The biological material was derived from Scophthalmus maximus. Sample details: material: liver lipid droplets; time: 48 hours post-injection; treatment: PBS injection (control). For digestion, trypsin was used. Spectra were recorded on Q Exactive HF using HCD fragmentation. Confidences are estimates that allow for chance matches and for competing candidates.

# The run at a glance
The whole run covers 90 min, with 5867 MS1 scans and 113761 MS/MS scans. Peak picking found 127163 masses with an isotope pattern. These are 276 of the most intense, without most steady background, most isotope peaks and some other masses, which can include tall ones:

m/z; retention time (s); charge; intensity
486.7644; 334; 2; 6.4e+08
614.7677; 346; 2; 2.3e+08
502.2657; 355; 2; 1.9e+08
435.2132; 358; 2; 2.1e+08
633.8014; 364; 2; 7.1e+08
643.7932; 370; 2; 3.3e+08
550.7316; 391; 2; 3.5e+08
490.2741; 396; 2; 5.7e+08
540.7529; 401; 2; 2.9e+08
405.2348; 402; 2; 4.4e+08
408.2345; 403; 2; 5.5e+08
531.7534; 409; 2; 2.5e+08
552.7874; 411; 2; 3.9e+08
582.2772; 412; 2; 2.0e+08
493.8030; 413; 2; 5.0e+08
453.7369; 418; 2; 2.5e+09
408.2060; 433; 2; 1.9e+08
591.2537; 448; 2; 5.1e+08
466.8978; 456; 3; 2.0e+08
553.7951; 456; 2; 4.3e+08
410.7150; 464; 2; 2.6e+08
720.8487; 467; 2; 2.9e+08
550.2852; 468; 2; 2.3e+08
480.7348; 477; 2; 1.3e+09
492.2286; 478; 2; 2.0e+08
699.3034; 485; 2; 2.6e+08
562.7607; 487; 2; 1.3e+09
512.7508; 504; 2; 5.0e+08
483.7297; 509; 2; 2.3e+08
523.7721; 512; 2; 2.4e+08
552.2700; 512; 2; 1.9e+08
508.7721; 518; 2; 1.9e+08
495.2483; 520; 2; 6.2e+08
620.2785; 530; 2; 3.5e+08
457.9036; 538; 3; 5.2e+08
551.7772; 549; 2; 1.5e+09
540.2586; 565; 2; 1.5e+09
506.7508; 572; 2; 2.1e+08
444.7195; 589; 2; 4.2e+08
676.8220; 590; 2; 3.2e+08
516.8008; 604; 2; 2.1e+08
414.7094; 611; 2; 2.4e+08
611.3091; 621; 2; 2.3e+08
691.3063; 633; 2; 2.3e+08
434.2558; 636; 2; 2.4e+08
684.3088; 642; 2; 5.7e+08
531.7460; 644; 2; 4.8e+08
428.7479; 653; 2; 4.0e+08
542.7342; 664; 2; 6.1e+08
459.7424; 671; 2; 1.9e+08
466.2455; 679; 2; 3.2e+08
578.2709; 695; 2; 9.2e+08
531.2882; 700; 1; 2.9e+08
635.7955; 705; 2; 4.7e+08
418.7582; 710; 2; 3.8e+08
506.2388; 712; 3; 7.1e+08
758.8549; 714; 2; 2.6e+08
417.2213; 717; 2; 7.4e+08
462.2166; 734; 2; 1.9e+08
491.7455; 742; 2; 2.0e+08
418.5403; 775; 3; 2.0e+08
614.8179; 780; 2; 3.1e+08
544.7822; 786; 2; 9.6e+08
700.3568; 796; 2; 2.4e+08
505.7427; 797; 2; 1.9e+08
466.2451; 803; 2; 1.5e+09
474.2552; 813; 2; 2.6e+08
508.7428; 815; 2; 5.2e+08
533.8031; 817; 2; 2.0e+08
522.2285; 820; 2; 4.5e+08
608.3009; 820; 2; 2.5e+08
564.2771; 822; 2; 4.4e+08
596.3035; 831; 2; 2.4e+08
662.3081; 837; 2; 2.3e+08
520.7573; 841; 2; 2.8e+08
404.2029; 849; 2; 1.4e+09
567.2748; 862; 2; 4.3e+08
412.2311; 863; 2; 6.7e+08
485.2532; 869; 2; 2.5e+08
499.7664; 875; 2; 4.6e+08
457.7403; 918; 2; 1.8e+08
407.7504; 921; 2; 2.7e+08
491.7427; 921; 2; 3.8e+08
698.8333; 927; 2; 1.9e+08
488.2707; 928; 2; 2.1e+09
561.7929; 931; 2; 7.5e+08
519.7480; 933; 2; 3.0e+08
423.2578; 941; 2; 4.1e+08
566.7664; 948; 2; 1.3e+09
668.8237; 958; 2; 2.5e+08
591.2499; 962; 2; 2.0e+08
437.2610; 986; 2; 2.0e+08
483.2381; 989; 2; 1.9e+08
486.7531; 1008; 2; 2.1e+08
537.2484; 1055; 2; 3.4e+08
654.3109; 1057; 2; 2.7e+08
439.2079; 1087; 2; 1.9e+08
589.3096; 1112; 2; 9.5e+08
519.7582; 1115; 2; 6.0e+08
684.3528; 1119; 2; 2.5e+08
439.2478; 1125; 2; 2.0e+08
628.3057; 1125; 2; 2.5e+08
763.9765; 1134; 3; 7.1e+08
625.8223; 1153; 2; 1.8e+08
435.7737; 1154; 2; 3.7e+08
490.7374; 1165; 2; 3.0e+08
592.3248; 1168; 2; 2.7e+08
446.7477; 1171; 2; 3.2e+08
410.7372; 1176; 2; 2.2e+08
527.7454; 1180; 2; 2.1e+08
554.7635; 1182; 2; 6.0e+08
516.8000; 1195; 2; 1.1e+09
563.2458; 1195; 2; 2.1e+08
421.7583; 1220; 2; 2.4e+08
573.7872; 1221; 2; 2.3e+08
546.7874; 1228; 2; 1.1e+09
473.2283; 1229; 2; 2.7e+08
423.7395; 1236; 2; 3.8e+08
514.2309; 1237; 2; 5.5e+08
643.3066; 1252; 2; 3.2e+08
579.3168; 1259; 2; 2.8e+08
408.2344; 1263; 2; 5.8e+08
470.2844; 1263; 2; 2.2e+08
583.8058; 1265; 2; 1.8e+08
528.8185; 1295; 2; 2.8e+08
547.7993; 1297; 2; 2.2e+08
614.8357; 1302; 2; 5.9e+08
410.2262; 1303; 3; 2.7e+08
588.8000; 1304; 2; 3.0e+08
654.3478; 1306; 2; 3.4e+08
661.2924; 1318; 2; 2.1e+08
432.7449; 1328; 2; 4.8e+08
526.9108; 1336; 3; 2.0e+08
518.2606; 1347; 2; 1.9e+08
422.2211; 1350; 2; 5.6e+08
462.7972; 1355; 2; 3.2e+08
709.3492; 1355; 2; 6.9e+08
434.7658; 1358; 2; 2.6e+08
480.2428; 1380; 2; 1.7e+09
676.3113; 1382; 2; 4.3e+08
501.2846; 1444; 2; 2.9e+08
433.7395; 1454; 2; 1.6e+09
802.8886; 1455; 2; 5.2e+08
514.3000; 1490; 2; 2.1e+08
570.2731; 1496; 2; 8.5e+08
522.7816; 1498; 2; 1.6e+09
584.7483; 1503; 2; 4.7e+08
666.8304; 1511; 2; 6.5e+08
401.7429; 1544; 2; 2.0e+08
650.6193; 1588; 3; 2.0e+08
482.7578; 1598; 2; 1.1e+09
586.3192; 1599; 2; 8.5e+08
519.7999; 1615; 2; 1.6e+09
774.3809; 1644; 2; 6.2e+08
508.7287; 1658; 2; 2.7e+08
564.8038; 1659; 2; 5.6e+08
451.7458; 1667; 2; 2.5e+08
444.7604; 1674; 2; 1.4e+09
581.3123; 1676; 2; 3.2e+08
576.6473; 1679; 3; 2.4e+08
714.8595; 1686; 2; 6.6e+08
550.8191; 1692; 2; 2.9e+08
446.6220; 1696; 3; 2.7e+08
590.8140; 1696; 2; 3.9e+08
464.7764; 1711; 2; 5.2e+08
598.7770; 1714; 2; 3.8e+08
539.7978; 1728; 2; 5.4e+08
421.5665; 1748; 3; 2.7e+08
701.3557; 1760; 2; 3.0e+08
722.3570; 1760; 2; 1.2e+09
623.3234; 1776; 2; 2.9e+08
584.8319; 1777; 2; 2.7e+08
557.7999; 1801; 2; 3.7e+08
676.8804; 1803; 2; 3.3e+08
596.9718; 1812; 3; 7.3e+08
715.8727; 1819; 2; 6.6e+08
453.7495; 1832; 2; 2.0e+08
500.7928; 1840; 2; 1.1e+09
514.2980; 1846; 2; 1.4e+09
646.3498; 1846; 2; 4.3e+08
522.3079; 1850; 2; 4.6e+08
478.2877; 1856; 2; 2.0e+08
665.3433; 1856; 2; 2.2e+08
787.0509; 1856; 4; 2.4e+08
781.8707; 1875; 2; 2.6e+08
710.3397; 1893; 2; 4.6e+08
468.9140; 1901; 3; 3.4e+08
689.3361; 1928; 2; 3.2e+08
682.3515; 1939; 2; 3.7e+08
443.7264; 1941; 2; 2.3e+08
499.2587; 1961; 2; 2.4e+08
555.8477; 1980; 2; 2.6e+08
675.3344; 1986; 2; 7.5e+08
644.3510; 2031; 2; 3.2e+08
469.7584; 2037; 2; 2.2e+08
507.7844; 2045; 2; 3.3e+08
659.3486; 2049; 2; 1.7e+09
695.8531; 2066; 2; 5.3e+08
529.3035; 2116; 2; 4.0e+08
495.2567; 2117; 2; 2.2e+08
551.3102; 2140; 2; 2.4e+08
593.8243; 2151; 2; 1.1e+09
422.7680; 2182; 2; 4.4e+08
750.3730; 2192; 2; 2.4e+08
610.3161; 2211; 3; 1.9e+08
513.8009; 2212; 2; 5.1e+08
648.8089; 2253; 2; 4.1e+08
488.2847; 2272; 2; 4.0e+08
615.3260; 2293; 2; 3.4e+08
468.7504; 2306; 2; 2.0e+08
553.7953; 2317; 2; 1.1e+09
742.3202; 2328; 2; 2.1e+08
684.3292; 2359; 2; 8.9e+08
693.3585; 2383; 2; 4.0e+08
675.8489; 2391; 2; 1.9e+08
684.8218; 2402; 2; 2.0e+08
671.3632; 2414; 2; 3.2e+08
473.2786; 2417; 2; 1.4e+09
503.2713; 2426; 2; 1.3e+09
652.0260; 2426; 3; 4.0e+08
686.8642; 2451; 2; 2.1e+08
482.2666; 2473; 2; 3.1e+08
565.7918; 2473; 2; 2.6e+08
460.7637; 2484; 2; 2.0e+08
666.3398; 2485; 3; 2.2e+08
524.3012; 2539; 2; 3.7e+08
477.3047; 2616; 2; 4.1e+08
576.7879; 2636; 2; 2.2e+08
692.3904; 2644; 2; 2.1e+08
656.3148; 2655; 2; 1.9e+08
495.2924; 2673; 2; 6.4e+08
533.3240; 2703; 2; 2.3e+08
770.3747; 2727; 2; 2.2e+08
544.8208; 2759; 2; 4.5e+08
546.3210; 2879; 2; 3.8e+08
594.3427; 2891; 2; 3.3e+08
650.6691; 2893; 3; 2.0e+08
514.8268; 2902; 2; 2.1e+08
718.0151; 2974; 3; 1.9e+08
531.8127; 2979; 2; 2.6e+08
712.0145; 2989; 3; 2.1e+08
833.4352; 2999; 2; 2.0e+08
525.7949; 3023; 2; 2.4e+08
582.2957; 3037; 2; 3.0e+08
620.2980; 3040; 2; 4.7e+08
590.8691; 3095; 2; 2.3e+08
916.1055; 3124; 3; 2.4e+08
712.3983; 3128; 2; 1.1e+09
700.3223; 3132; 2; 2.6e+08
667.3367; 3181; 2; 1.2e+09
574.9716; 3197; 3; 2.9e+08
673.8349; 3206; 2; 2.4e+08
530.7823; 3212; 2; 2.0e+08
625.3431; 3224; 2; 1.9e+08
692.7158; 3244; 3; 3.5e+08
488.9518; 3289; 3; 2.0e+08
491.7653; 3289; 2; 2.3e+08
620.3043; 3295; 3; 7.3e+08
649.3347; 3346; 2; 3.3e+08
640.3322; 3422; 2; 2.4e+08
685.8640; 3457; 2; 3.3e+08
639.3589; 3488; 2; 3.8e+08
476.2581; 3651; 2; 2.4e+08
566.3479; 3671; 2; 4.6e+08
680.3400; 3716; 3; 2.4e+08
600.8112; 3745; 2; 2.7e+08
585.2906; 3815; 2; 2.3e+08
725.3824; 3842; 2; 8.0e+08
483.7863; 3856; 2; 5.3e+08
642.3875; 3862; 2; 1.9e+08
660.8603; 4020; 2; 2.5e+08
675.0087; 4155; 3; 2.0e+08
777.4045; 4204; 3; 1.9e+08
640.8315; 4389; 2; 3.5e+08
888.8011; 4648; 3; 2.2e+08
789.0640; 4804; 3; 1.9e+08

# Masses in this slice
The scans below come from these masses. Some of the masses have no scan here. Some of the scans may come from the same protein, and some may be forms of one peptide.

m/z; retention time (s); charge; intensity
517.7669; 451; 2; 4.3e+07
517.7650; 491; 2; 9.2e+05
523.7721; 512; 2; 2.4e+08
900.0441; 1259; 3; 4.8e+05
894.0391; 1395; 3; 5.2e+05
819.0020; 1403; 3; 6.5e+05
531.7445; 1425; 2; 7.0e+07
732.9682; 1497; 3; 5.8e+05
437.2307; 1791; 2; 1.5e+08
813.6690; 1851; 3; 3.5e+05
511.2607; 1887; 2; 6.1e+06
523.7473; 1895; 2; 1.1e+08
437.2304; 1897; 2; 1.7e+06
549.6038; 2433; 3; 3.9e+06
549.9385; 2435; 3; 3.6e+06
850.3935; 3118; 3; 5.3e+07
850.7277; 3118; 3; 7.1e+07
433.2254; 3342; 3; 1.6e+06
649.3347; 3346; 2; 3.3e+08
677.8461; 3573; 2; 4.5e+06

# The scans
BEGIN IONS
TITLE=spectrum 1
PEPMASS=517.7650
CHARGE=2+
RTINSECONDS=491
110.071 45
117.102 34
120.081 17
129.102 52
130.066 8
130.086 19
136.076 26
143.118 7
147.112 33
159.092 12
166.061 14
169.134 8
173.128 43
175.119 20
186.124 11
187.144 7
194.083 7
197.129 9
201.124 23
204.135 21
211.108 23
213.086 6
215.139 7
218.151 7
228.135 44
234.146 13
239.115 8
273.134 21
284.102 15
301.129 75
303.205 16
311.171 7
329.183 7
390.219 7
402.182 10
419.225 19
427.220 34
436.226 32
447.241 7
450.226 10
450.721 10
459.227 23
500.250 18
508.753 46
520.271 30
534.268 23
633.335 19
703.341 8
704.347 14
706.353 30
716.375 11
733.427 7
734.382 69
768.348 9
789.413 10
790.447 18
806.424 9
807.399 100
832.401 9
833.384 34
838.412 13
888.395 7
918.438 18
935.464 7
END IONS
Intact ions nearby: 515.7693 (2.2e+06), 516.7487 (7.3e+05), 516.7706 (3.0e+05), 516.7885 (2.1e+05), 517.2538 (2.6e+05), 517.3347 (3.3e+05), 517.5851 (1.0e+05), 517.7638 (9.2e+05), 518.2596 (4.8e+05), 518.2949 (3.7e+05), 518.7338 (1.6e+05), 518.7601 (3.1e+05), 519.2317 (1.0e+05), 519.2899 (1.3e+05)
Match: VQTWTGQSK - almost certain
Fragment assignments:
ion	m/z
y1-H2O	129.102
y1-NH3	130.086
y1	147.112
W immonium	159.092
b2-NH3	211.108
b2	228.135
y2	234.146
b3-H2O	311.171
b3	329.183
y4	419.225
y8-H2O++	459.227
precursor-H2O++	508.753
y5	520.271
y6	706.353
y7	807.399
y8-NH3	918.438
y8	935.464

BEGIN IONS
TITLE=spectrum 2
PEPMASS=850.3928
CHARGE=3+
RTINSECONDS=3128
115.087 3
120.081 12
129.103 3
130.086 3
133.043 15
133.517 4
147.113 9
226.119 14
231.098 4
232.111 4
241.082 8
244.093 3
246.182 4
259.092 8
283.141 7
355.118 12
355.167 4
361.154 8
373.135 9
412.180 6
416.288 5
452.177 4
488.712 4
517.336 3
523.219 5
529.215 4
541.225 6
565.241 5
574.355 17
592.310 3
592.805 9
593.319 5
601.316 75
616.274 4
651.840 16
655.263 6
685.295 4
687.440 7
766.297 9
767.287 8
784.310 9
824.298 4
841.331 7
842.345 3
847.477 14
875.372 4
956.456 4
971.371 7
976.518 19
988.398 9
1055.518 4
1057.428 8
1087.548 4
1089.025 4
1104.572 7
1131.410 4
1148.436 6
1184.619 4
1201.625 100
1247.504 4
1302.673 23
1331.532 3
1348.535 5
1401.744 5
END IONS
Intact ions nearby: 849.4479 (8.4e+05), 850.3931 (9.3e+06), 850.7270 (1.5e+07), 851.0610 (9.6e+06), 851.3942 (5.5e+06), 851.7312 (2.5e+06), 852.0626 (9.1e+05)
Match: EENPANEGFC(+57.02)VTPQEC(+57.02)LGTGLVK - almost certain
Fragment assignments:
ion	m/z
F immonium	120.081
y1-H2O	129.103
y1-NH3	130.086
C(cam) immonium	133.043
y1	147.113
internal PQ	226.119
a2	231.098
b2-H2O	241.082
internal EN	244.093
y2	246.182
b2	259.092
internal NPA	283.141
internal C(+57.02)VT	361.154
b3	373.135
internal ENPA	412.180
y4	416.288
b4-H2O	452.177
y5	517.336
b5-H2O	523.219
b5	541.225
y6	574.355
y11-H2O++	592.310
y11-NH3++	592.805
y11++	601.316
internal PANEGF	616.274
y12++	651.840
b6	655.263
internal PQEC(+57.02)LG	685.295
y7	687.440
b7-H2O	766.297
b7-NH3	767.287
b7	784.310
b8-NH3	824.298
b8	841.331
y8	847.477
b9-NH3	971.371
y9	976.518
b9	988.398
y10-NH3	1087.548
y20++	1089.025
y10	1104.572
b10-NH3	1131.410
b10	1148.436
y11	1201.625
b11	1247.504
y12	1302.673
b12-NH3	1331.532
b12	1348.535
y13	1401.744

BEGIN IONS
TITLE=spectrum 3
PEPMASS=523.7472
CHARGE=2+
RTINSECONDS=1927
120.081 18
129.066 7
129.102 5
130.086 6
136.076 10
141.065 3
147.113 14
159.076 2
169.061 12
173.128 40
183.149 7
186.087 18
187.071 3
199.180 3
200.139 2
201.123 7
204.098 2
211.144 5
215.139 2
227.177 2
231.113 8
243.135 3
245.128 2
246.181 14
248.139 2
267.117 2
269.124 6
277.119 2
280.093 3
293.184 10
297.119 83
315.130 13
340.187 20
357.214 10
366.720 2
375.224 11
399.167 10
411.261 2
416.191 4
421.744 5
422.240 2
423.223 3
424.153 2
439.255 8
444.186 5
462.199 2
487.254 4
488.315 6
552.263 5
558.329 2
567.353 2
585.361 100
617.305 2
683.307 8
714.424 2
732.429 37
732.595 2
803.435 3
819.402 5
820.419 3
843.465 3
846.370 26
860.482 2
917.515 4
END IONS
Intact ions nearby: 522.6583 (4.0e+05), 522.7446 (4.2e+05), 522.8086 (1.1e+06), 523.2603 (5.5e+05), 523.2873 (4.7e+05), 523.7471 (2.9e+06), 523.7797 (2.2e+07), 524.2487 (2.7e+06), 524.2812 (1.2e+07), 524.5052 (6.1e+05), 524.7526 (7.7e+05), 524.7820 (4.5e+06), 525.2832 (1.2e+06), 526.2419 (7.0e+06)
Match: SIYMEFEK - almost certain
Fragment assignments:
ion	m/z
F immonium	120.081
y1-H2O	129.102
y1-NH3	130.086
Y immonium	136.076
y1	147.113
a2	173.128
b2	201.123
y3	423.223
internal YME	424.153
y4	552.263
y5	683.307
y6	846.370
Likely interfering peptide: EGQFPIEVK [z=2] - b2 187.071, y2 246.181, b3 315.130, y3 375.224, b4 462.199, y5 585.361, y6 732.429, y7 860.482, y8 917.515

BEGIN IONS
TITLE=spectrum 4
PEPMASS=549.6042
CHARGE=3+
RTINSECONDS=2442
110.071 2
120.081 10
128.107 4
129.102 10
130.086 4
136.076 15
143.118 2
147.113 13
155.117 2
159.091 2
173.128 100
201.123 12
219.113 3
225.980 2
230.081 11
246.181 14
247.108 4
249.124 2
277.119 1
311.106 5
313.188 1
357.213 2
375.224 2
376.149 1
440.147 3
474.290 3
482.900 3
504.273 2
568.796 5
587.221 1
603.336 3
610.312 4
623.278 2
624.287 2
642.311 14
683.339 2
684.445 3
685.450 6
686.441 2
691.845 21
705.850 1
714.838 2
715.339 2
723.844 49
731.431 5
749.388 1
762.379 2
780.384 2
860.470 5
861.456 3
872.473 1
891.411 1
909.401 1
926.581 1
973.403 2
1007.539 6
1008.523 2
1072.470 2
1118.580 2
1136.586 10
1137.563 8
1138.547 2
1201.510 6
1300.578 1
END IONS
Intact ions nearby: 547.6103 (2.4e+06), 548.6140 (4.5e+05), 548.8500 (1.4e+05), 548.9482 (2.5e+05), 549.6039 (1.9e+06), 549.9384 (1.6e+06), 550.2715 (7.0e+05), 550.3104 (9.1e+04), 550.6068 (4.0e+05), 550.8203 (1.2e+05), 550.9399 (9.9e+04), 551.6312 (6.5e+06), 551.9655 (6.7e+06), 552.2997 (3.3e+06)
Match: SIYM(+15.99)EFEKEVEVK - almost certain
Fragment assignments:
ion	m/z
F immonium	120.081
y1-H2O	129.102
y1-NH3	130.086
Y immonium	136.076
y1	147.113
a2	173.128
b2	201.123
y2	246.181
internal EF-CO	249.124
internal EF	277.119
internal YM(+15.99)	311.106
y3-H2O	357.213
y3	375.224
internal YM(+15.99)E	440.147
y4	474.290
y11+++	482.900
y8++	504.273
y9++	568.796
y5	603.336
y10-CH4SO++	610.312
y10++	642.311
y11-CH4SO++	691.845
y11-H2O++	714.838
y11-NH3++	715.339
y11++	723.844
y6	731.431
y12++	780.384
y7	860.470
y8	1007.539
y9-H2O	1118.580
y9	1136.586

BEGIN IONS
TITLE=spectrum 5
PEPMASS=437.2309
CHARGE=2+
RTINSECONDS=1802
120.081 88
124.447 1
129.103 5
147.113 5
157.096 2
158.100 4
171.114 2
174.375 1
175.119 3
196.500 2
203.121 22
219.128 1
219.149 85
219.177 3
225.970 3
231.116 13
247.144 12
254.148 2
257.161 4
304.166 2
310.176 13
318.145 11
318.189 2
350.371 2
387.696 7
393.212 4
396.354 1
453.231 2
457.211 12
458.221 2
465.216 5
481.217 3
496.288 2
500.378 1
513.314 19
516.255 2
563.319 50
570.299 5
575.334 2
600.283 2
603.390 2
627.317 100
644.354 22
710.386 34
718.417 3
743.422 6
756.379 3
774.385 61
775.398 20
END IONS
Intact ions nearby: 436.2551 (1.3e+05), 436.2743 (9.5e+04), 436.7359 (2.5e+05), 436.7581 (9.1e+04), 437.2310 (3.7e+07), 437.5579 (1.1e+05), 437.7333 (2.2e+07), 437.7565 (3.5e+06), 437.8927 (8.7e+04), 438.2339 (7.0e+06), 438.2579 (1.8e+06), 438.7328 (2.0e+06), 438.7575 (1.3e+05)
Match: VFGLM(+15.99)YK - almost certain
Fragment assignments:
ion	m/z
F immonium	120.081
y1-H2O	129.103
y1	147.113
internal GL	171.114
a2	219.149
b2	247.144
b3	304.166
y2	310.176
y6++	387.696
y3-CH4SO	393.212
y3	457.211
internal FGLM(+15.99)	465.216
y5-CH4SO	563.319
y4	570.299
y5	627.317
y6-CH4SO	710.386
y6	774.385

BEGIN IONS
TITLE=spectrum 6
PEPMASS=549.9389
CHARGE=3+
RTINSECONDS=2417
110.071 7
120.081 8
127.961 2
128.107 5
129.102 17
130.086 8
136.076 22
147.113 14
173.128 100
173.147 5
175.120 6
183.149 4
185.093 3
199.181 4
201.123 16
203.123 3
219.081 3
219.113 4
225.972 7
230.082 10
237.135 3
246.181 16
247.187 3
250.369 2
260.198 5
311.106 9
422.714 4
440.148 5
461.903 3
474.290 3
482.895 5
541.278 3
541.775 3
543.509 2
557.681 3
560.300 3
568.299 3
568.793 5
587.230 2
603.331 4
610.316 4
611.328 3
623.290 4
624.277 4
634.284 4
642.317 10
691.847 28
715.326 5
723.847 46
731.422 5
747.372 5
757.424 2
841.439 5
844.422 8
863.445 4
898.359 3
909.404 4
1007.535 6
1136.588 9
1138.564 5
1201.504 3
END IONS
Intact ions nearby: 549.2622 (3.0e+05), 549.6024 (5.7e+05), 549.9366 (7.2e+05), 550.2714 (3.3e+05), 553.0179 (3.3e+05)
Match: SIYM(+15.99)EFEKEVEVK as its M+1 isotope - almost certain
Fragment assignments:
ion	m/z
F immonium	120.081
y1-H2O	129.102
y1-NH3	130.086
Y immonium	136.076
y1	147.113
a2	173.128
b2	201.123
y2	246.181
internal YM(+15.99)	311.106
internal YM(+15.99)E	440.148
y4	474.290
y11+++	482.895
y9++	568.793
y5	603.331
y10-CH4SO++	610.316
y10++	642.317
y11-CH4SO++	691.847
y11-NH3++	715.326
y11++	723.847
y6	731.422
b7-H2O	898.359
y8	1007.535
y9	1136.588

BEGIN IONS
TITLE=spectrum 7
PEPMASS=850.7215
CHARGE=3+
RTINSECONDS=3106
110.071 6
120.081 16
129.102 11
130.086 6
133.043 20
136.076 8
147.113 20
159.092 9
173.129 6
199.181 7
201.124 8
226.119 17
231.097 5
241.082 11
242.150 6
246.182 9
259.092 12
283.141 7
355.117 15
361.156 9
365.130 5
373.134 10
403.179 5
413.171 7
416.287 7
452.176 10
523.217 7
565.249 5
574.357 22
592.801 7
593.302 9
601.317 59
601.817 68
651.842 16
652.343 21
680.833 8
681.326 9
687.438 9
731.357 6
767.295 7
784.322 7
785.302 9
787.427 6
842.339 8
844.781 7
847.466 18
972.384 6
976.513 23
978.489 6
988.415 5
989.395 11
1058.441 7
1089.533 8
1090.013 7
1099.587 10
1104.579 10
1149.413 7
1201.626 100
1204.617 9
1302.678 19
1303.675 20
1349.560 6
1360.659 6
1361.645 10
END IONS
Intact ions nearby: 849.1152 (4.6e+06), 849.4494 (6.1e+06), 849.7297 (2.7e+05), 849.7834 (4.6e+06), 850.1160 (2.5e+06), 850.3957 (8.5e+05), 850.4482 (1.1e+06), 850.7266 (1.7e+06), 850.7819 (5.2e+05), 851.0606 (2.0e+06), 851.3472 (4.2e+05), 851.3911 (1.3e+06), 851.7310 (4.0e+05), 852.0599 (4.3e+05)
Compared with scan 2, the neutral mass is about 0.99 Da heavier. Shared peaks include that scan's y7, y8, y9, y10, y11, y11++, y12 and y12++. Shifted by that mass: that scan's b7 to 785.302, b9 to 989.395, b10 to 1149.413.
Match: EENPAN(+0.98)EGFC(+57.02)VTPQEC(+57.02)LGTGLVK - highly likely
Fragment assignments:
ion	m/z
F immonium	120.081
y1-H2O	129.102
y1-NH3	130.086
C(cam) immonium	133.043
y1	147.113
internal VT-CO	173.129
internal VT	201.124
internal PQ	226.119
a2	231.097
b2-H2O	241.082
y2	246.182
b2	259.092
internal NPA	283.141
internal C(+57.02)VT	361.156
internal GFC(+57.02)	365.130
b3	373.134
y4	416.287
b4-H2O	452.176
b5-H2O	523.217
y6	574.357
y11-NH3++	592.801
y11-NH3++ 13C	593.302
y11++	601.317
y11++ 13C	601.817
y12++	651.842
y12++ 13C	652.343
y7	687.438
b7-H2O	767.295
b7	785.302
y8	847.466
y9	976.513
b9	989.395
y10	1104.579
b10	1149.413
y11	1201.626
y12	1302.678
y12 13C	1303.675

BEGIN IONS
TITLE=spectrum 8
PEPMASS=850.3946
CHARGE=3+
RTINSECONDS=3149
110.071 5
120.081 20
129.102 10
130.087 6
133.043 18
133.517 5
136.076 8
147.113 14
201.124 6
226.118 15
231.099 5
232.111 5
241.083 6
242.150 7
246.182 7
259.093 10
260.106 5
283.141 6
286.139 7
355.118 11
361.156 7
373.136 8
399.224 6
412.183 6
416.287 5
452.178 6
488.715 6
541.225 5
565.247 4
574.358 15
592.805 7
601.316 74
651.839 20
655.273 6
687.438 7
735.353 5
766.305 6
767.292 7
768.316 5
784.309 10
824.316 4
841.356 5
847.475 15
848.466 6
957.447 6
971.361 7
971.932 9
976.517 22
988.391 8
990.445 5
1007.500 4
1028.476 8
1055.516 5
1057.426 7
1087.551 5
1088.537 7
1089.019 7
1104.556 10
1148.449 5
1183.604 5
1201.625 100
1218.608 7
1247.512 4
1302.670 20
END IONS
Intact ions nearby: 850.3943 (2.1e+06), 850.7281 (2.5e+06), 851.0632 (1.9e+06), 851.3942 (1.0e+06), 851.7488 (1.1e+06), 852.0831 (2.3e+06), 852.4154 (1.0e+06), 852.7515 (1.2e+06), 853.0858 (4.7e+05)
The same precursor as scan 2 and at about the same time. Recurring here: scan 2's y8, y9, y10, y11, y11++, y12, y12++ and y20++.
Match: EENPANEGFC(+57.02)VTPQEC(+57.02)LGTGLVK - almost certain
Fragment assignments:
ion	m/z
F immonium	120.081
y1-H2O	129.102
y1-NH3	130.087
C(cam) immonium	133.043
y1	147.113
internal VT	201.124
internal PQ	226.118
a2	231.099
internal C(+57.02)V-CO	232.111
b2-H2O	241.083
y2	246.182
b2	259.093
internal C(+57.02)V	260.106
internal NPA	283.141
internal C(+57.02)VT	361.156
b3	373.136
internal ENPA	412.183
y4	416.287
b4-H2O	452.178
b5	541.225
y6	574.358
y11-NH3++	592.805
y11++	601.316
y12++	651.839
b6	655.273
y7	687.438
b7-H2O	766.305
b7-NH3	767.292
b7	784.309
b8-NH3	824.316
y8	847.475
b9-NH3	971.361
y9	976.517
b9	988.391
y10-NH3	1087.551
y20++	1089.019
y10	1104.556
b10	1148.449
y11-H2O	1183.604
y11	1201.625
b11	1247.512
y12	1302.670

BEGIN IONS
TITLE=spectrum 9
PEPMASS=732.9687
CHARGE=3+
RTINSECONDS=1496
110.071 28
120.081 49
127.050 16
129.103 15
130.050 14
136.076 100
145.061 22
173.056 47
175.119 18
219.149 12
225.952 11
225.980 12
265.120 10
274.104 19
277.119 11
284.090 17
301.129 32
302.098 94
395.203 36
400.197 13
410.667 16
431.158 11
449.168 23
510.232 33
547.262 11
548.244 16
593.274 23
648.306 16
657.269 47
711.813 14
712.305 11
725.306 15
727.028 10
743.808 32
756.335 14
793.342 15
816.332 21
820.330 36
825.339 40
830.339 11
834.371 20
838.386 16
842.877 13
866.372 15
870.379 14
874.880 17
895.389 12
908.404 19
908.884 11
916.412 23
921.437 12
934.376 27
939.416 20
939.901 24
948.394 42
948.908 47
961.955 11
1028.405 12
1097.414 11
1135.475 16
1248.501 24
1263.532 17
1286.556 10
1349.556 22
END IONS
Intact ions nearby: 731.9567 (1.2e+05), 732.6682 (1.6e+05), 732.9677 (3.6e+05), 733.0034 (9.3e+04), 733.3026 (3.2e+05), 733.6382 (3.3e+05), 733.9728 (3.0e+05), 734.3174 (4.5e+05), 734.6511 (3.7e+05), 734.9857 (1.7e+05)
Match: DGEFVYHTGEQNYM(+15.99)DYGR - almost certain
Fragment assignments:
ion	m/z
H immonium	110.071
F immonium	120.081
Y immonium	136.076
a2	145.061
b2	173.056
y1	175.119
a3	274.104
internal EF	277.119
b3-H2O	284.090
internal YH	301.129
b3	302.098
y3	395.203
internal VYH	400.197
y6++	410.667
b4-H2O	431.158
b4	449.168
y4	510.232
y5-CH4SO	593.274
y5	657.269
y12-CH4SO++	711.813
y12++	743.808
y6-CH4SO	756.335
y13-CH4SO++	793.342
y13-H2O++	816.332
y6	820.330
y13++	825.339
y14-CH4SO++	842.877
y7-CH4SO	870.379
y14++	874.880
y7	934.376
y15-NH3++	939.901
b10	1135.475
y10	1248.501
b11	1263.532
y11	1349.556

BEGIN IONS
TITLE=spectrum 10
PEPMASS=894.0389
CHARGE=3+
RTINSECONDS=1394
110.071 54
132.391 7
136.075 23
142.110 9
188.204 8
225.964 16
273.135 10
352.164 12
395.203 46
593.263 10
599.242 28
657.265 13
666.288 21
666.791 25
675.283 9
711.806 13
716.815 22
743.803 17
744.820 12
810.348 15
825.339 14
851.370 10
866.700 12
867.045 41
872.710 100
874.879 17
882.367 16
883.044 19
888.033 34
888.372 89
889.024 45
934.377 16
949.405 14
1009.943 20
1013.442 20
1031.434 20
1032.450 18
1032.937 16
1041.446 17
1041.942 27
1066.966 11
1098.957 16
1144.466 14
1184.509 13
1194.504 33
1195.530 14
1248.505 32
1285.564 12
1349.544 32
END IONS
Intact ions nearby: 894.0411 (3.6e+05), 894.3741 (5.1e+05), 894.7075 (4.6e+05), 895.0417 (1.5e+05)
Match: KN(-17.03)GSNDGEFVYHTGEQNYM(+15.99)DYGR - less likely; alternatively KNGSN(-17.03)DGEFVYHTGEQNYM(+15.99)DYGR - less likely
Positional isomers that this scan does not fully resolve.
Fragment assignments, taking the likeliest candidate:
ion	m/z
H immonium	110.071
Y immonium	136.075
b4-H2O	352.164
y3	395.203
b6	599.242
y5	657.265
b12++	666.288
b12++ 13C	666.791
y11++	675.283
y12-CH4SO++	711.806
b13++	716.815
y12++	743.803
y13++	825.339
precursor-CH4SO+++	872.710
y14++	874.879
precursor-H2O+++	888.033
precursor-NH3+++	888.372
y7	934.377
b10-H2O	1013.442
b10	1031.434
y17-H2O++	1032.450
y17-NH3++	1032.937
y17++	1041.446
y17++ 13C	1041.942
y18++	1098.957
b11	1194.504
y10	1248.505
y11	1349.544

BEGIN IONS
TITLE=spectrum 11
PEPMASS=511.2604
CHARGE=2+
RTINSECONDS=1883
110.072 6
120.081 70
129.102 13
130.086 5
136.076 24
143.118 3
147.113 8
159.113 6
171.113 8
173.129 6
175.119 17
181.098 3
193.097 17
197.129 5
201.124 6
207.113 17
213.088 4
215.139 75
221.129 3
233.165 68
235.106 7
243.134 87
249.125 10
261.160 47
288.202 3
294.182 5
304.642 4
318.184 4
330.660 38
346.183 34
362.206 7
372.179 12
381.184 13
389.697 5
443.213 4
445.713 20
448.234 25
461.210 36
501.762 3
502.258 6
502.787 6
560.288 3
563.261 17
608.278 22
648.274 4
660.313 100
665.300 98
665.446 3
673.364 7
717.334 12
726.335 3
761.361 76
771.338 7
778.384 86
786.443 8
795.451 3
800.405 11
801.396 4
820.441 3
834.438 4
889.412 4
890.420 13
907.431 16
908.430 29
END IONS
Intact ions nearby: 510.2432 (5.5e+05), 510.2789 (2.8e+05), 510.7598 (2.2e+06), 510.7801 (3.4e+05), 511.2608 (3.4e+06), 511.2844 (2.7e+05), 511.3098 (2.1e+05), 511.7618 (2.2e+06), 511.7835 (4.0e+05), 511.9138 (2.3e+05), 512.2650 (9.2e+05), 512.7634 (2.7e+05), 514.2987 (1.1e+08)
Match: IFTPDLC(+57.02)R - almost certain
Fragment assignments:
ion	m/z
F immonium	120.081
y1	175.119
internal PD	213.088
internal FT-CO	221.129
a2	233.165
internal FT	249.125
b2	261.160
y5++	330.660
b3	362.206
y6-H2O++	372.179
y6++	381.184
y7-H2O++	445.713
y3	448.234
precursor-H2O++	502.258
y4	563.261
y5	660.313
y6	761.361
y7-H2O	890.420
y7	908.430

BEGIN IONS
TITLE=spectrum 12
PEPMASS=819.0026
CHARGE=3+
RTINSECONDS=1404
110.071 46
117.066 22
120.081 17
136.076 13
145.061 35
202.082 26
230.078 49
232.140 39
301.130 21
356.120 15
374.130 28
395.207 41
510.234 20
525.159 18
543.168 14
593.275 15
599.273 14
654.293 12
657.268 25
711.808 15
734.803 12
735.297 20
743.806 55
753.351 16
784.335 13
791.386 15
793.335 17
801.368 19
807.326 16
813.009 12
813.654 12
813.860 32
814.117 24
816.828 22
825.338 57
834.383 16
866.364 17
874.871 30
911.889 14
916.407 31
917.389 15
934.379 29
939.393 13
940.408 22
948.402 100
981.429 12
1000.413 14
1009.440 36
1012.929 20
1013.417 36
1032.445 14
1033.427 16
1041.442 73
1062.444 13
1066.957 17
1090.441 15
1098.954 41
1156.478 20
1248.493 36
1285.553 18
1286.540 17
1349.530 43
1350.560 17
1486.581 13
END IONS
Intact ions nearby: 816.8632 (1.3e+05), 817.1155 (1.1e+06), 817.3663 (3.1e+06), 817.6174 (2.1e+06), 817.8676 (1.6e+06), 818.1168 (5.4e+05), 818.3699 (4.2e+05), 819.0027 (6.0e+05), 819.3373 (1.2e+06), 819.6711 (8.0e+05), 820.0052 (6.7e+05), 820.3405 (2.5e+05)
Against scan 9, this peptide measures about 258.10 Da heavier. Recurring here: scan 9's y4, y5, y7, y10, y11, y12++, y13++ and y14++.
Match: GSNDGEFVYHTGEQNYM(+15.99)DYGR - almost certain
Fragment assignments:
ion	m/z
H immonium	110.071
a2	117.066
F immonium	120.081
Y immonium	136.076
b2	145.061
internal SN	202.082
internal ND	230.078
y2	232.140
internal YH	301.130
b4-H2O	356.120
b4	374.130
y3	395.207
y4	510.234
b6-NH3	543.168
y5	657.268
y12-CH4SO++	711.808
y12-H2O++	734.803
y12-NH3++	735.297
y12++	743.806
y13-CH4SO++	793.335
precursor-H2O+++	813.009
y13-NH3++	816.828
y13++	825.338
y14-NH3++	866.364
y14++	874.871
y15-CH4SO++	916.407
y7	934.379
y15-H2O++	939.393
y15++	948.402
y17-CH4SO++	1009.440
y16++	1012.929
y17-H2O++	1032.445
y17++	1041.442
y8	1062.444
y18-CH4SO++	1066.957
y18-NH3++	1090.441
y18++	1098.954
y10	1248.493
y11-CH4SO	1285.553
y11	1349.530
y12	1486.581

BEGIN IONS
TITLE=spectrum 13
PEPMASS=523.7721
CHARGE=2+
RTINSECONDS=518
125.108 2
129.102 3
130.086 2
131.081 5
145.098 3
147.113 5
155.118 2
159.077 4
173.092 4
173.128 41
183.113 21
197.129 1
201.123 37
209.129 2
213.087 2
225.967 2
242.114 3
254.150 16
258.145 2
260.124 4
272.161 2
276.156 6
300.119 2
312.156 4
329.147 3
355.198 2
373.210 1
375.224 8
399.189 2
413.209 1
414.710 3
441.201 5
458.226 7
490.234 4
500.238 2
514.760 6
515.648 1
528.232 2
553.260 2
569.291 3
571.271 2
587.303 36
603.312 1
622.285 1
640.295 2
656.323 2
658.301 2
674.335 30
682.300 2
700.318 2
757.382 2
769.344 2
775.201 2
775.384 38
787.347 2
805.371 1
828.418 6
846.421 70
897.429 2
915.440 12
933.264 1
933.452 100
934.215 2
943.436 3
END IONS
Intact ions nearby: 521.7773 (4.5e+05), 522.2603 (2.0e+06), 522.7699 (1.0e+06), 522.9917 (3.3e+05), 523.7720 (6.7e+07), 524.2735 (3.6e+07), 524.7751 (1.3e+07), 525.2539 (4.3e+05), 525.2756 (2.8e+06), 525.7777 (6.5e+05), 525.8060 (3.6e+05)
Match: ISATSPDVEK - almost certain
Fragment assignments:
ion	m/z
y1-H2O	129.102
y1-NH3	130.086
internal SA-CO	131.081
internal AT-CO	145.098
y1	147.113
internal SA	159.077
internal AT	173.092
a2	173.128
b2-H2O	183.113
b2	201.123
internal PD	213.087
internal SAT-H2O	242.114
b3-H2O	254.150
y2-H2O	258.145
internal SAT	260.124
b3	272.161
y2	276.156
internal SPD	300.119
internal PDV	312.156
b4-H2O	355.198
b4	373.210
y3	375.224
internal SPDV	399.189
y8-H2O++	414.710
internal PDVE	441.201
y9-H2O++	458.226
y5-H2O	569.291
y5	587.303
y6-H2O	656.323
y6	674.335
y7	775.384
y8	846.421
y9-H2O	915.440
y9	933.452

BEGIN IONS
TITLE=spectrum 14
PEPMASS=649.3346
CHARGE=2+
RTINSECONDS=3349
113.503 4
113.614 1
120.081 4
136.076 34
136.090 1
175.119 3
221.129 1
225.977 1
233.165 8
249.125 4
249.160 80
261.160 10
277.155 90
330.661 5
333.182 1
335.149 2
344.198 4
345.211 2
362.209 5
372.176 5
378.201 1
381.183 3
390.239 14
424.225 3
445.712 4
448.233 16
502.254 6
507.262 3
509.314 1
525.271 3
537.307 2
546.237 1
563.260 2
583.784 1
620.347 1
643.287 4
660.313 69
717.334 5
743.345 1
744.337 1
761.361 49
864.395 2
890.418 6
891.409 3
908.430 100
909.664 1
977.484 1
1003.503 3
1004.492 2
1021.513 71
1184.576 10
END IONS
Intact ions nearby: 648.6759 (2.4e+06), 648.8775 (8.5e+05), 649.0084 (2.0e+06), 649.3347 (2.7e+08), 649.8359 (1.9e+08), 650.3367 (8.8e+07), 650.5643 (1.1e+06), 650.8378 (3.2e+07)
Relative to scan 11, this peptide measures about 276.15 Da heavier. Shared peaks include scan 11's y1, y3, y4, y5, y5++, y6, y6++ and y7. Shifted by that mass: that scan's b2 to 537.307 (b4 here).
Match: IYIFTPDLC(+57.02)R - almost certain
Fragment assignments:
ion	m/z
F immonium	120.081
Y immonium	136.076
y1	175.119
internal FT-CO	221.129
internal IF-CO	233.165
internal FT	249.125
a2	249.160
internal IF	261.160
b2	277.155
y5++	330.661
y2	335.149
internal IFT-H2O	344.198
internal IFT	362.209
y6-H2O++	372.176
y6++	381.183
b3	390.239
internal YIF	424.225
y7-H2O++	445.712
y3	448.233
y8-H2O++	502.254
a4	509.314
internal YIFT	525.271
b4	537.307
y4-NH3	546.237
y4	563.260
y9-H2O++	583.784
b5-H2O	620.347
y5-NH3	643.287
y5	660.313
y6-H2O	743.345
y6-NH3	744.337
y6	761.361
y7-H2O	890.418
y7-NH3	891.409
y7	908.430
y8-H2O	1003.503
y8-NH3	1004.492
y8	1021.513
y9	1184.576

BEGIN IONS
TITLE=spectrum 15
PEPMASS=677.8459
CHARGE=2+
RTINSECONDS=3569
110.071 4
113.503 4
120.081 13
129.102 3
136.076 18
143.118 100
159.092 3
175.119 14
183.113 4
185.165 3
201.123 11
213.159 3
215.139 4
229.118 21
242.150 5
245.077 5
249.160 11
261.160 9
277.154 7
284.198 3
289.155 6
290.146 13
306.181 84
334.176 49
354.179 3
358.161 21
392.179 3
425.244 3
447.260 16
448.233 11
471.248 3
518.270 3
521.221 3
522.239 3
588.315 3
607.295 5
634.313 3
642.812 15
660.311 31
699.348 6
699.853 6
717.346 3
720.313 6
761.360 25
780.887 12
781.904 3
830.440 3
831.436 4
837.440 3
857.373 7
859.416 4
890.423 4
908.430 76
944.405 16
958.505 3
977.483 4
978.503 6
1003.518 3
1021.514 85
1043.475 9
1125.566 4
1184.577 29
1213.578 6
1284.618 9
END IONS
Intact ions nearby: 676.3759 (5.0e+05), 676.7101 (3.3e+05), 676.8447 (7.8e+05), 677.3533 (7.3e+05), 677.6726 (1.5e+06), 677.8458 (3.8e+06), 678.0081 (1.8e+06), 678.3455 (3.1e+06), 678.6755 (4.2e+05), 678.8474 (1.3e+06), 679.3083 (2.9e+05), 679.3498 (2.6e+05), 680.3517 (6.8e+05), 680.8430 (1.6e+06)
Relative to scan 14, the neutral mass is about 57.02 Da heavier. Shared peaks include that scan's y1, y3, y5, y6, y7, y8 and y9. Moved by the same mass: scan 14's b2 to 334.176, b3 to 447.260.
Match: (+57.02)-IYIFTPDLC(+57.02)R - more likely than not
Fragment assignments:
ion	m/z
F immonium	120.081
Y immonium	136.076
a1	143.118
y1	175.119
internal DL-CO	201.123
internal DL	229.118
internal YI-CO	249.160
internal IF	261.160
internal YI	277.154
a2	306.181
b2	334.176
b3	447.260
y3	448.233
y5	660.311
y6	761.360
y7-H2O	890.423
y7	908.430
y8	1021.514
y9	1184.577

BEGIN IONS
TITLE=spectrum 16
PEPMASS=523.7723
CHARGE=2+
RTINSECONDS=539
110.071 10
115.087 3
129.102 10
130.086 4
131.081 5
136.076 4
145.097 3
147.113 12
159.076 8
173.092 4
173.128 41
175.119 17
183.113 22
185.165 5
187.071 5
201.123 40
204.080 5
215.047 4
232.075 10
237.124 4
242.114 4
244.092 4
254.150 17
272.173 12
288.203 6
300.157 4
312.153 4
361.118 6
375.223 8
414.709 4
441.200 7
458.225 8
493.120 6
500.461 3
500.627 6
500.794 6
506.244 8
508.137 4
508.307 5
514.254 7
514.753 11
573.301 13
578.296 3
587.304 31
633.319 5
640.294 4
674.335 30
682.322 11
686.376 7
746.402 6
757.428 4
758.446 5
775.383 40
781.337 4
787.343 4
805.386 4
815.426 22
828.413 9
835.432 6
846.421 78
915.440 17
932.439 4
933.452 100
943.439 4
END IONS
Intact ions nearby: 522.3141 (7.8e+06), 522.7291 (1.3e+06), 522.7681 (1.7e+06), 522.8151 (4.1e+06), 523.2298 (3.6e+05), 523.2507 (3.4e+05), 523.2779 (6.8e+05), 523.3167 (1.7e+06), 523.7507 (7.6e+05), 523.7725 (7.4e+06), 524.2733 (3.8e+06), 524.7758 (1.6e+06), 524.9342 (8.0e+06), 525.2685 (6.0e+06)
The same precursor as scan 13 and at about the same time. The peaks in common include scan 13's b2, y1, y3, y5, y6, y7, y8 and y9.
Match: ISATSPDVEK - almost certain
Fragment assignments:
ion	m/z
y1-H2O	129.102
y1-NH3	130.086
internal SA-CO	131.081
internal AT-CO	145.097
y1	147.113
internal SA	159.076
internal AT	173.092
a2	173.128
b2-H2O	183.113
b2	201.123
b3-H2O	254.150
internal PDV	312.153
y3	375.223
y8-H2O++	414.709
internal PDVE	441.200
y9-H2O++	458.225
y5	587.304
y6	674.335
y7	775.383
y8-H2O	828.413
y8	846.421
y9-H2O	915.440
y9	933.452

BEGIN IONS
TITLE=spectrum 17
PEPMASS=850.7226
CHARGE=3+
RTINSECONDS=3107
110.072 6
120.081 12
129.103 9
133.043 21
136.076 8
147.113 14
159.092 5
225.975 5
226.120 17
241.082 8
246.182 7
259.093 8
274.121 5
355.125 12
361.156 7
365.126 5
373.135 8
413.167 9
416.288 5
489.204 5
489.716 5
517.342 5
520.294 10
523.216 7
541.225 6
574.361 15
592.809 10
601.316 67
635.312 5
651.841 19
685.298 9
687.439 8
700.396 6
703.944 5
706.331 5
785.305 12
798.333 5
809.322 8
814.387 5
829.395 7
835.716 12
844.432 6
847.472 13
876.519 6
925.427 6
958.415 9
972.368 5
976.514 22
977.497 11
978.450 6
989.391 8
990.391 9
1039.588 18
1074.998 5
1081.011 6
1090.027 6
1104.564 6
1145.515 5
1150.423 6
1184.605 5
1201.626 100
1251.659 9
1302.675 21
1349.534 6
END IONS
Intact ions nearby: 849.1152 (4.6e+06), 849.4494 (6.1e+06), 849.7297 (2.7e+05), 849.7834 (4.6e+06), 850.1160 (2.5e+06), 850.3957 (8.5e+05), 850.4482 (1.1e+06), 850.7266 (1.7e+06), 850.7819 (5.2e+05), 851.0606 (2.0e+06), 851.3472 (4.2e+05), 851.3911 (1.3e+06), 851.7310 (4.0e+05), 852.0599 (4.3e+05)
Same precursor as scan 7 and at about the same time. Recurring here: scan 7's y7, y8, y9, y10, y11, y11++, y12 and y12++.
Match: EENPAN(+0.98)EGFC(+57.02)VTPQEC(+57.02)LGTGLVK - highly likely
Fragment assignments:
ion	m/z
F immonium	120.081
y1-H2O	129.103
C(cam) immonium	133.043
y1	147.113
internal PQ	226.120
b2-H2O	241.082
y2	246.182
b2	259.093
internal C(+57.02)L	274.121
b3-H2O	355.125
internal C(+57.02)VT	361.156
internal GFC(+57.02)	365.126
b3	373.135
internal PAN(+0.98)E	413.167
y4	416.288
y5	517.342
b5-H2O	523.216
b5	541.225
y6	574.361
y11-NH3++	592.809
y11++	601.316
y12++	651.841
internal PQEC(+57.02)LG	685.298
y7	687.439
b7	785.305
y8	847.472
b9-NH3	972.368
y9	976.514
b9	989.391
b9 13C	990.391
y20-NH3++	1081.011
y10	1104.564
y11-NH3	1184.605
y11	1201.626
y12	1302.675
b12	1349.534

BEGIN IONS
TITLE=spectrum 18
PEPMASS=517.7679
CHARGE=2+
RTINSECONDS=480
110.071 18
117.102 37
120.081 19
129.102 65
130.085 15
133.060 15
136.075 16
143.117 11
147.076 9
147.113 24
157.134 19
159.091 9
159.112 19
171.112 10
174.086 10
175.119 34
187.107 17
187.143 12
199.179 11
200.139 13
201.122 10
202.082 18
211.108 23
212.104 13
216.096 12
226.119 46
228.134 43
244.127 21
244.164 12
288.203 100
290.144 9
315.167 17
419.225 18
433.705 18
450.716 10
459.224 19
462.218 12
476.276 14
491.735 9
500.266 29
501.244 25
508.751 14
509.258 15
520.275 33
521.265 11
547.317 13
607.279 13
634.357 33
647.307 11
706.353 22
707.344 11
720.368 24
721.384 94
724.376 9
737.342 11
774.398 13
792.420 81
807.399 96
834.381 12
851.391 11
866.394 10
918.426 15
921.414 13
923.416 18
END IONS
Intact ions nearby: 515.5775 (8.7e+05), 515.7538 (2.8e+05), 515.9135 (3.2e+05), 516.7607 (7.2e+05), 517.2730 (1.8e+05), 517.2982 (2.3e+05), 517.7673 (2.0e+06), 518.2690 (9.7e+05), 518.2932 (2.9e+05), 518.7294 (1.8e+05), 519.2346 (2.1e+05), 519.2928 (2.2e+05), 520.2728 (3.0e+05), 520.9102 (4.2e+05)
The same precursor as scan 1 and at about the same time. Recurring here: scan 1's b2, y1, y4, y5, y6 and y7.
Match: VQTWTGQSK - almost certain
Fragment assignments:
ion	m/z
y1-H2O	129.102
y1-NH3	130.085
y1	147.113
W immonium	159.091
a2	200.139
b2-NH3	211.108
b2	228.134
y4	419.225
y8-H2O++	459.224
precursor-NH3++	509.258
y5	520.275
y6	706.353
y7	807.399
y8-NH3	918.426

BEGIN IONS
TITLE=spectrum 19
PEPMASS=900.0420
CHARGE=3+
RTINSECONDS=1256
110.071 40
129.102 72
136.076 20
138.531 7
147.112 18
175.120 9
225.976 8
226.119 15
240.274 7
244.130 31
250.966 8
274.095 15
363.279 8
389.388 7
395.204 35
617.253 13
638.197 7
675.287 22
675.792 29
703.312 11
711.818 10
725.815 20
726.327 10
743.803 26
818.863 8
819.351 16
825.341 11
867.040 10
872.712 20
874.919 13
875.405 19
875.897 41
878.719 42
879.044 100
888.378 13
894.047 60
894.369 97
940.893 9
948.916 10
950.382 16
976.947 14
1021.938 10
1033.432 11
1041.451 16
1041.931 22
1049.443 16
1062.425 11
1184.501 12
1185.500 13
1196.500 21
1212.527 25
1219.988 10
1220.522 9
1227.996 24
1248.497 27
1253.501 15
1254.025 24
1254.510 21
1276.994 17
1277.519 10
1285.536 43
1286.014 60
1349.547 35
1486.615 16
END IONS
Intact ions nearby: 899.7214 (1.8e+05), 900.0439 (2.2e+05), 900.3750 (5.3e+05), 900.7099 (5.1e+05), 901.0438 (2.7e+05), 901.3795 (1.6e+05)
Relative to scan 12, the neutral mass is about 243.12 Da heavier. Recurring here: scan 12's y3, y8, y10, y11, y12++, y13++ and y17++. Moved by the same mass: scan 12's b4 to 617.253 (b6 here).
Match: KN(+0.98)GSNDGEFVYHTGEQNYM(+15.99)DYGR - highly likely
Fragment assignments:
ion	m/z
H immonium	110.071
Y immonium	136.076
y1	175.120
b2-H2O	226.119
b2	244.130
y3	395.204
b6	617.253
b12++	675.287
b12++ 13C	675.792
b13++	725.815
y12++	743.803
b15++	818.863
y13++	825.341
precursor-H2O+++	894.047
precursor-NH3+++	894.369
b9	950.382
y17++	1041.451
b10	1049.443
y8	1062.425
y10-CH4SO	1184.501
y10-CH4SO 13C	1185.500
b11	1212.527
y21++	1227.996
y10	1248.497
b22-H2O++	1253.501
y22-NH3++	1276.994
y22++	1285.536
y11	1349.547
y12	1486.615

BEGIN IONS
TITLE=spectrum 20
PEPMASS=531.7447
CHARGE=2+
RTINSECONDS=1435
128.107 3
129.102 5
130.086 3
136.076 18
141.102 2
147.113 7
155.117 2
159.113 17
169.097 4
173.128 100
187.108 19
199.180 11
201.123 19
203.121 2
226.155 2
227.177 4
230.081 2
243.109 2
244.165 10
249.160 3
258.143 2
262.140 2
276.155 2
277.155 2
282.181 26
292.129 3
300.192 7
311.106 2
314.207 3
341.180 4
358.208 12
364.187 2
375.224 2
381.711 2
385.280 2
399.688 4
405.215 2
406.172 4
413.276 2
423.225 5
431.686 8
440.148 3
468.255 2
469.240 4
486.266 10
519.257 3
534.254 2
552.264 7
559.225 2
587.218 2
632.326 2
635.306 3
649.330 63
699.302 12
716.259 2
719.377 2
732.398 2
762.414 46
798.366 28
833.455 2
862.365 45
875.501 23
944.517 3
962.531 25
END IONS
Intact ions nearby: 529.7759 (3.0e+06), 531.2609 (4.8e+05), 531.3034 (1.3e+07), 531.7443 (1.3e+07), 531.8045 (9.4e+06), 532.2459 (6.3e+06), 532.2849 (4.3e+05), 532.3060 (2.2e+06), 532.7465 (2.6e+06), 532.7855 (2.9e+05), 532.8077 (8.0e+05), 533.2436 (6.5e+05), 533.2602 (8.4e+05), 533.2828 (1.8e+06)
Relative to scan 3, this peptide measures about 15.99 Da heavier. The peaks in common include that scan's b2, y1, y3 and y4. Shifted by that mass: that scan's y5 to 699.302, y6 to 862.365.
Match: SIYM(+15.99)EFEK - almost certain
Fragment assignments:
ion	m/z
y1-H2O	129.102
y1-NH3	130.086
Y immonium	136.076
y1	147.113
a2	173.128
b2	201.123
y2-H2O	258.143
y2	276.155
b3	364.187
y6-CH4SO++	399.688
y3-H2O	405.215
y3	423.225
y6++	431.686
internal YM(+15.99)E	440.148
y4-H2O	534.254
y4	552.264
internal YM(+15.99)EF	587.218
y5-CH4SO	635.306
y5	699.302
y6-CH4SO	798.366
y6	862.365
Likely interfering peptide: VSLLYQNPK [z=2] - b2 187.108, y2 244.165, b3 300.192, y3 358.208, b4 413.276, y4 486.266, y5 649.330, y6 762.414, y7 875.501, y8 962.531

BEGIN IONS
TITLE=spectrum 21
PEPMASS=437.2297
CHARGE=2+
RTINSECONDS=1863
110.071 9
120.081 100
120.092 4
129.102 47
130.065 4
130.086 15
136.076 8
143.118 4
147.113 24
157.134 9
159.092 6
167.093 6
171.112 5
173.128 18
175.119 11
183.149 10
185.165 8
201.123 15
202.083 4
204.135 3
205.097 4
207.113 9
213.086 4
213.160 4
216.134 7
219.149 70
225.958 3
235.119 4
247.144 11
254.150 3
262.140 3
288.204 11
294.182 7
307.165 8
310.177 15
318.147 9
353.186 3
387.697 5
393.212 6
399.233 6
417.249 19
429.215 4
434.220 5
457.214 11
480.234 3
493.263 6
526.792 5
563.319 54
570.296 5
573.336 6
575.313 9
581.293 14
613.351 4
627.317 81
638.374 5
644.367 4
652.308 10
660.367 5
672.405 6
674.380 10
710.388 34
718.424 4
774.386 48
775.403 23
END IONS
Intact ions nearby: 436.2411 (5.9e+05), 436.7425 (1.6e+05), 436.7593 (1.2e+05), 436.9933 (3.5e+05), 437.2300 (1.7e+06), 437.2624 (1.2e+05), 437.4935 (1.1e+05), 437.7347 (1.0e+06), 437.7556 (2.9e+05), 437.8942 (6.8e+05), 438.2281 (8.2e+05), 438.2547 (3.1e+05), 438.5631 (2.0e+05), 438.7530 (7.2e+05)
The same precursor as scan 5. The peaks in common include that scan's b2, y1, y2, y3, y4, y5, y6 and y6++.
Match: VFGLM(+15.99)YK - almost certain
Fragment assignments:
ion	m/z
F immonium	120.081
y1-H2O	129.102
y1-NH3	130.086
Y immonium	136.076
internal GL-CO	143.118
y1	147.113
internal GL	171.112
internal FG	205.097
a2	219.149
b2	247.144
y2	310.177
internal GLM(+15.99)	318.147
y6++	387.697
y3-CH4SO	393.212
b4	417.249
y3	457.214
y5-CH4SO	563.319
y4	570.296
y5	627.317
y6-CH4SO	710.388
y6	774.386

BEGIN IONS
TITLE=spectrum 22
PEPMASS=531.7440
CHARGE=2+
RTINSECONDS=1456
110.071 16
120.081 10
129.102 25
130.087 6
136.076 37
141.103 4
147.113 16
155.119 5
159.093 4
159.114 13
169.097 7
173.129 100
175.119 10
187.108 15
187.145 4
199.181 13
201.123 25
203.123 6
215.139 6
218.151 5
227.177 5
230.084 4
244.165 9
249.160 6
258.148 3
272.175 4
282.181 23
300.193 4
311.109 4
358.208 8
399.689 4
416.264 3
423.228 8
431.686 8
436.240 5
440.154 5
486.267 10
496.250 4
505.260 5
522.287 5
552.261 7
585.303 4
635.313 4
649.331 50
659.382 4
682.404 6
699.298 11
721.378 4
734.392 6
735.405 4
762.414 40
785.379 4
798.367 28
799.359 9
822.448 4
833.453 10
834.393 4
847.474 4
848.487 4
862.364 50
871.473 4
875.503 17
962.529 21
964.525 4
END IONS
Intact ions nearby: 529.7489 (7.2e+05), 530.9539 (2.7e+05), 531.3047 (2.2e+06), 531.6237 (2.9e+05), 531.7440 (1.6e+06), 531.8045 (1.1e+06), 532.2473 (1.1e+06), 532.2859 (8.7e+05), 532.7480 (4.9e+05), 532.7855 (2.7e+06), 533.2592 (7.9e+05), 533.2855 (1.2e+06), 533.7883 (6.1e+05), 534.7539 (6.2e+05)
The same precursor as scan 20 and at about the same time. The peaks in common include that scan's b2, y1, y3, y4, y5, y6 and y6++.
Match: SIYM(+15.99)EFEK - almost certain
Fragment assignments:
ion	m/z
F immonium	120.081
y1-H2O	129.102
y1-NH3	130.087
Y immonium	136.076
y1	147.113
a2	173.129
b2	201.123
y2-H2O	258.148
y6-CH4SO++	399.689
y3	423.228
y6++	431.686
y4	552.261
y5	699.298
y6-CH4SO	798.367
y6	862.364
Likely interfering peptide: VSLLYQNPK [z=2] - b2 187.108, y2 244.165, b3 300.193, y3 358.208, y4 486.267, y5 649.331, y6 762.414, y7 875.503, y8 962.529

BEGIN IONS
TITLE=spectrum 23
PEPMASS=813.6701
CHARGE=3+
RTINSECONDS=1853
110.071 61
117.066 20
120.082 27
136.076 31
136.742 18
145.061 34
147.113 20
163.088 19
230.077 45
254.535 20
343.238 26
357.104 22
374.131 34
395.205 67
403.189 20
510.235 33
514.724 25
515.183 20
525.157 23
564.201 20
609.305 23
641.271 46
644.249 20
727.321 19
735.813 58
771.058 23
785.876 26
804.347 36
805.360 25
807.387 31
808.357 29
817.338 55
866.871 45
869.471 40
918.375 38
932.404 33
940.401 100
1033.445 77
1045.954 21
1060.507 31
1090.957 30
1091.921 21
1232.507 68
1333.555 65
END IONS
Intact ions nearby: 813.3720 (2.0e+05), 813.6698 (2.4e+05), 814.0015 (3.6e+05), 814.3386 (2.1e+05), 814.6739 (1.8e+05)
Relative to scan 12, this peptide measures about 16.00 Da lighter. Shared peaks include that scan's b2, b4, y3 and y4. Moved by the same mass, divided by the ion's charge: scan 12's y5 to 641.271, y7 to 918.375, y10 to 1232.507, y11 to 1333.555, y12++ to 735.813.
Match: GSNDGEFVYHTGEQNYMDYGR - almost certain
Fragment assignments:
ion	m/z
H immonium	110.071
a2	117.066
F immonium	120.082
Y immonium	136.076
b2	145.061
internal ND	230.077
b4-NH3	357.104
b4	374.131
y3	395.205
y4	510.235
y8-H2O++	514.724
y5	641.271
y12++	735.813
y6	804.347
y13++	817.338
y14++	866.871
y7	918.375
y15++	940.401
y17++	1033.445
y18++	1090.957
y10	1232.507
y11	1333.555

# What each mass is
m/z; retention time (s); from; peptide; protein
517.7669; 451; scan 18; VQTWTGQSK; Putative lysosome membrane protein 2 (A0A2U9CGW8)
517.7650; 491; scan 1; VQTWTGQSK; Putative lysosome membrane protein 2 (A0A2U9CGW8)
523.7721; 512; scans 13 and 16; ISATSPDVEK; Putative lysosome membrane protein 2 (A0A2U9CGW8)
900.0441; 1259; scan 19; KN(+0.98)GSNDGEFVYHTGEQNYM(+15.99)DYGR; Putative lysosome membrane protein 2 (A0A2U9CGW8)
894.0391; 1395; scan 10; KN(-17.03)GSNDGEFVYHTGEQNYM(+15.99)DYGR (only a guess); Putative lysosome membrane protein 2 (A0A2U9CGW8), if the peptide is right
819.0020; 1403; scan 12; GSNDGEFVYHTGEQNYM(+15.99)DYGR; Putative lysosome membrane protein 2 (A0A2U9CGW8)
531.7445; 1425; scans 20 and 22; SIYM(+15.99)EFEK; Putative lysosome membrane protein 2 (A0A2U9CGW8)
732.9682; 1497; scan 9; DGEFVYHTGEQNYM(+15.99)DYGR; Putative lysosome membrane protein 2 (A0A2U9CGW8)
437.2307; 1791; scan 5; VFGLM(+15.99)YK; Putative lysosome membrane protein 2 (A0A2U9CGW8)
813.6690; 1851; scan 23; GSNDGEFVYHTGEQNYMDYGR; Putative lysosome membrane protein 2 (A0A2U9CGW8)
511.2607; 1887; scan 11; IFTPDLC(+57.02)R; Putative lysosome membrane protein 2 (A0A2U9CGW8)
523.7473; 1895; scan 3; SIYMEFEK; Putative lysosome membrane protein 2 (A0A2U9CGW8)
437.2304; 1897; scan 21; VFGLM(+15.99)YK; Putative lysosome membrane protein 2 (A0A2U9CGW8)
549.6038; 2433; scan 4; SIYM(+15.99)EFEKEVEVK; Putative lysosome membrane protein 2 (A0A2U9CGW8)
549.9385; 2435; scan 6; SIYM(+15.99)EFEKEVEVK as its M+1 isotope; Putative lysosome membrane protein 2 (A0A2U9CGW8)
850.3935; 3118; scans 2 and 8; EENPANEGFC(+57.02)VTPQEC(+57.02)LGTGLVK; Putative lysosome membrane protein 2 (A0A2U9CGW8)
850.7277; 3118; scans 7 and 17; EENPAN(+0.98)EGFC(+57.02)VTPQEC(+57.02)LGTGLVK; Putative lysosome membrane protein 2 (A0A2U9CGW8)
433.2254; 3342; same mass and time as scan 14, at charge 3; IYIFTPDLC(+57.02)R; Putative lysosome membrane protein 2 (A0A2U9CGW8)
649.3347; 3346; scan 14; IYIFTPDLC(+57.02)R; Putative lysosome membrane protein 2 (A0A2U9CGW8)
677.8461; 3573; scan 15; (+57.02)-IYIFTPDLC(+57.02)R (uncertain); Putative lysosome membrane protein 2 (A0A2U9CGW8), if the peptide is right

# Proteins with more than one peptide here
- Scans 1, 2, 3, 4, 5, 6, 7, 8, 9, 11, 12, 13, 14, 16, 17, 18, 19, 20, 21, 22 and 23: 11 peptides of Putative lysosome membrane protein 2 (SMAX5B_013777, A0A2U9CGW8). These scans cover residues 241-289, 319-341 and 359-381 of its 570 residues. Scans 10 and 15 may belong here too.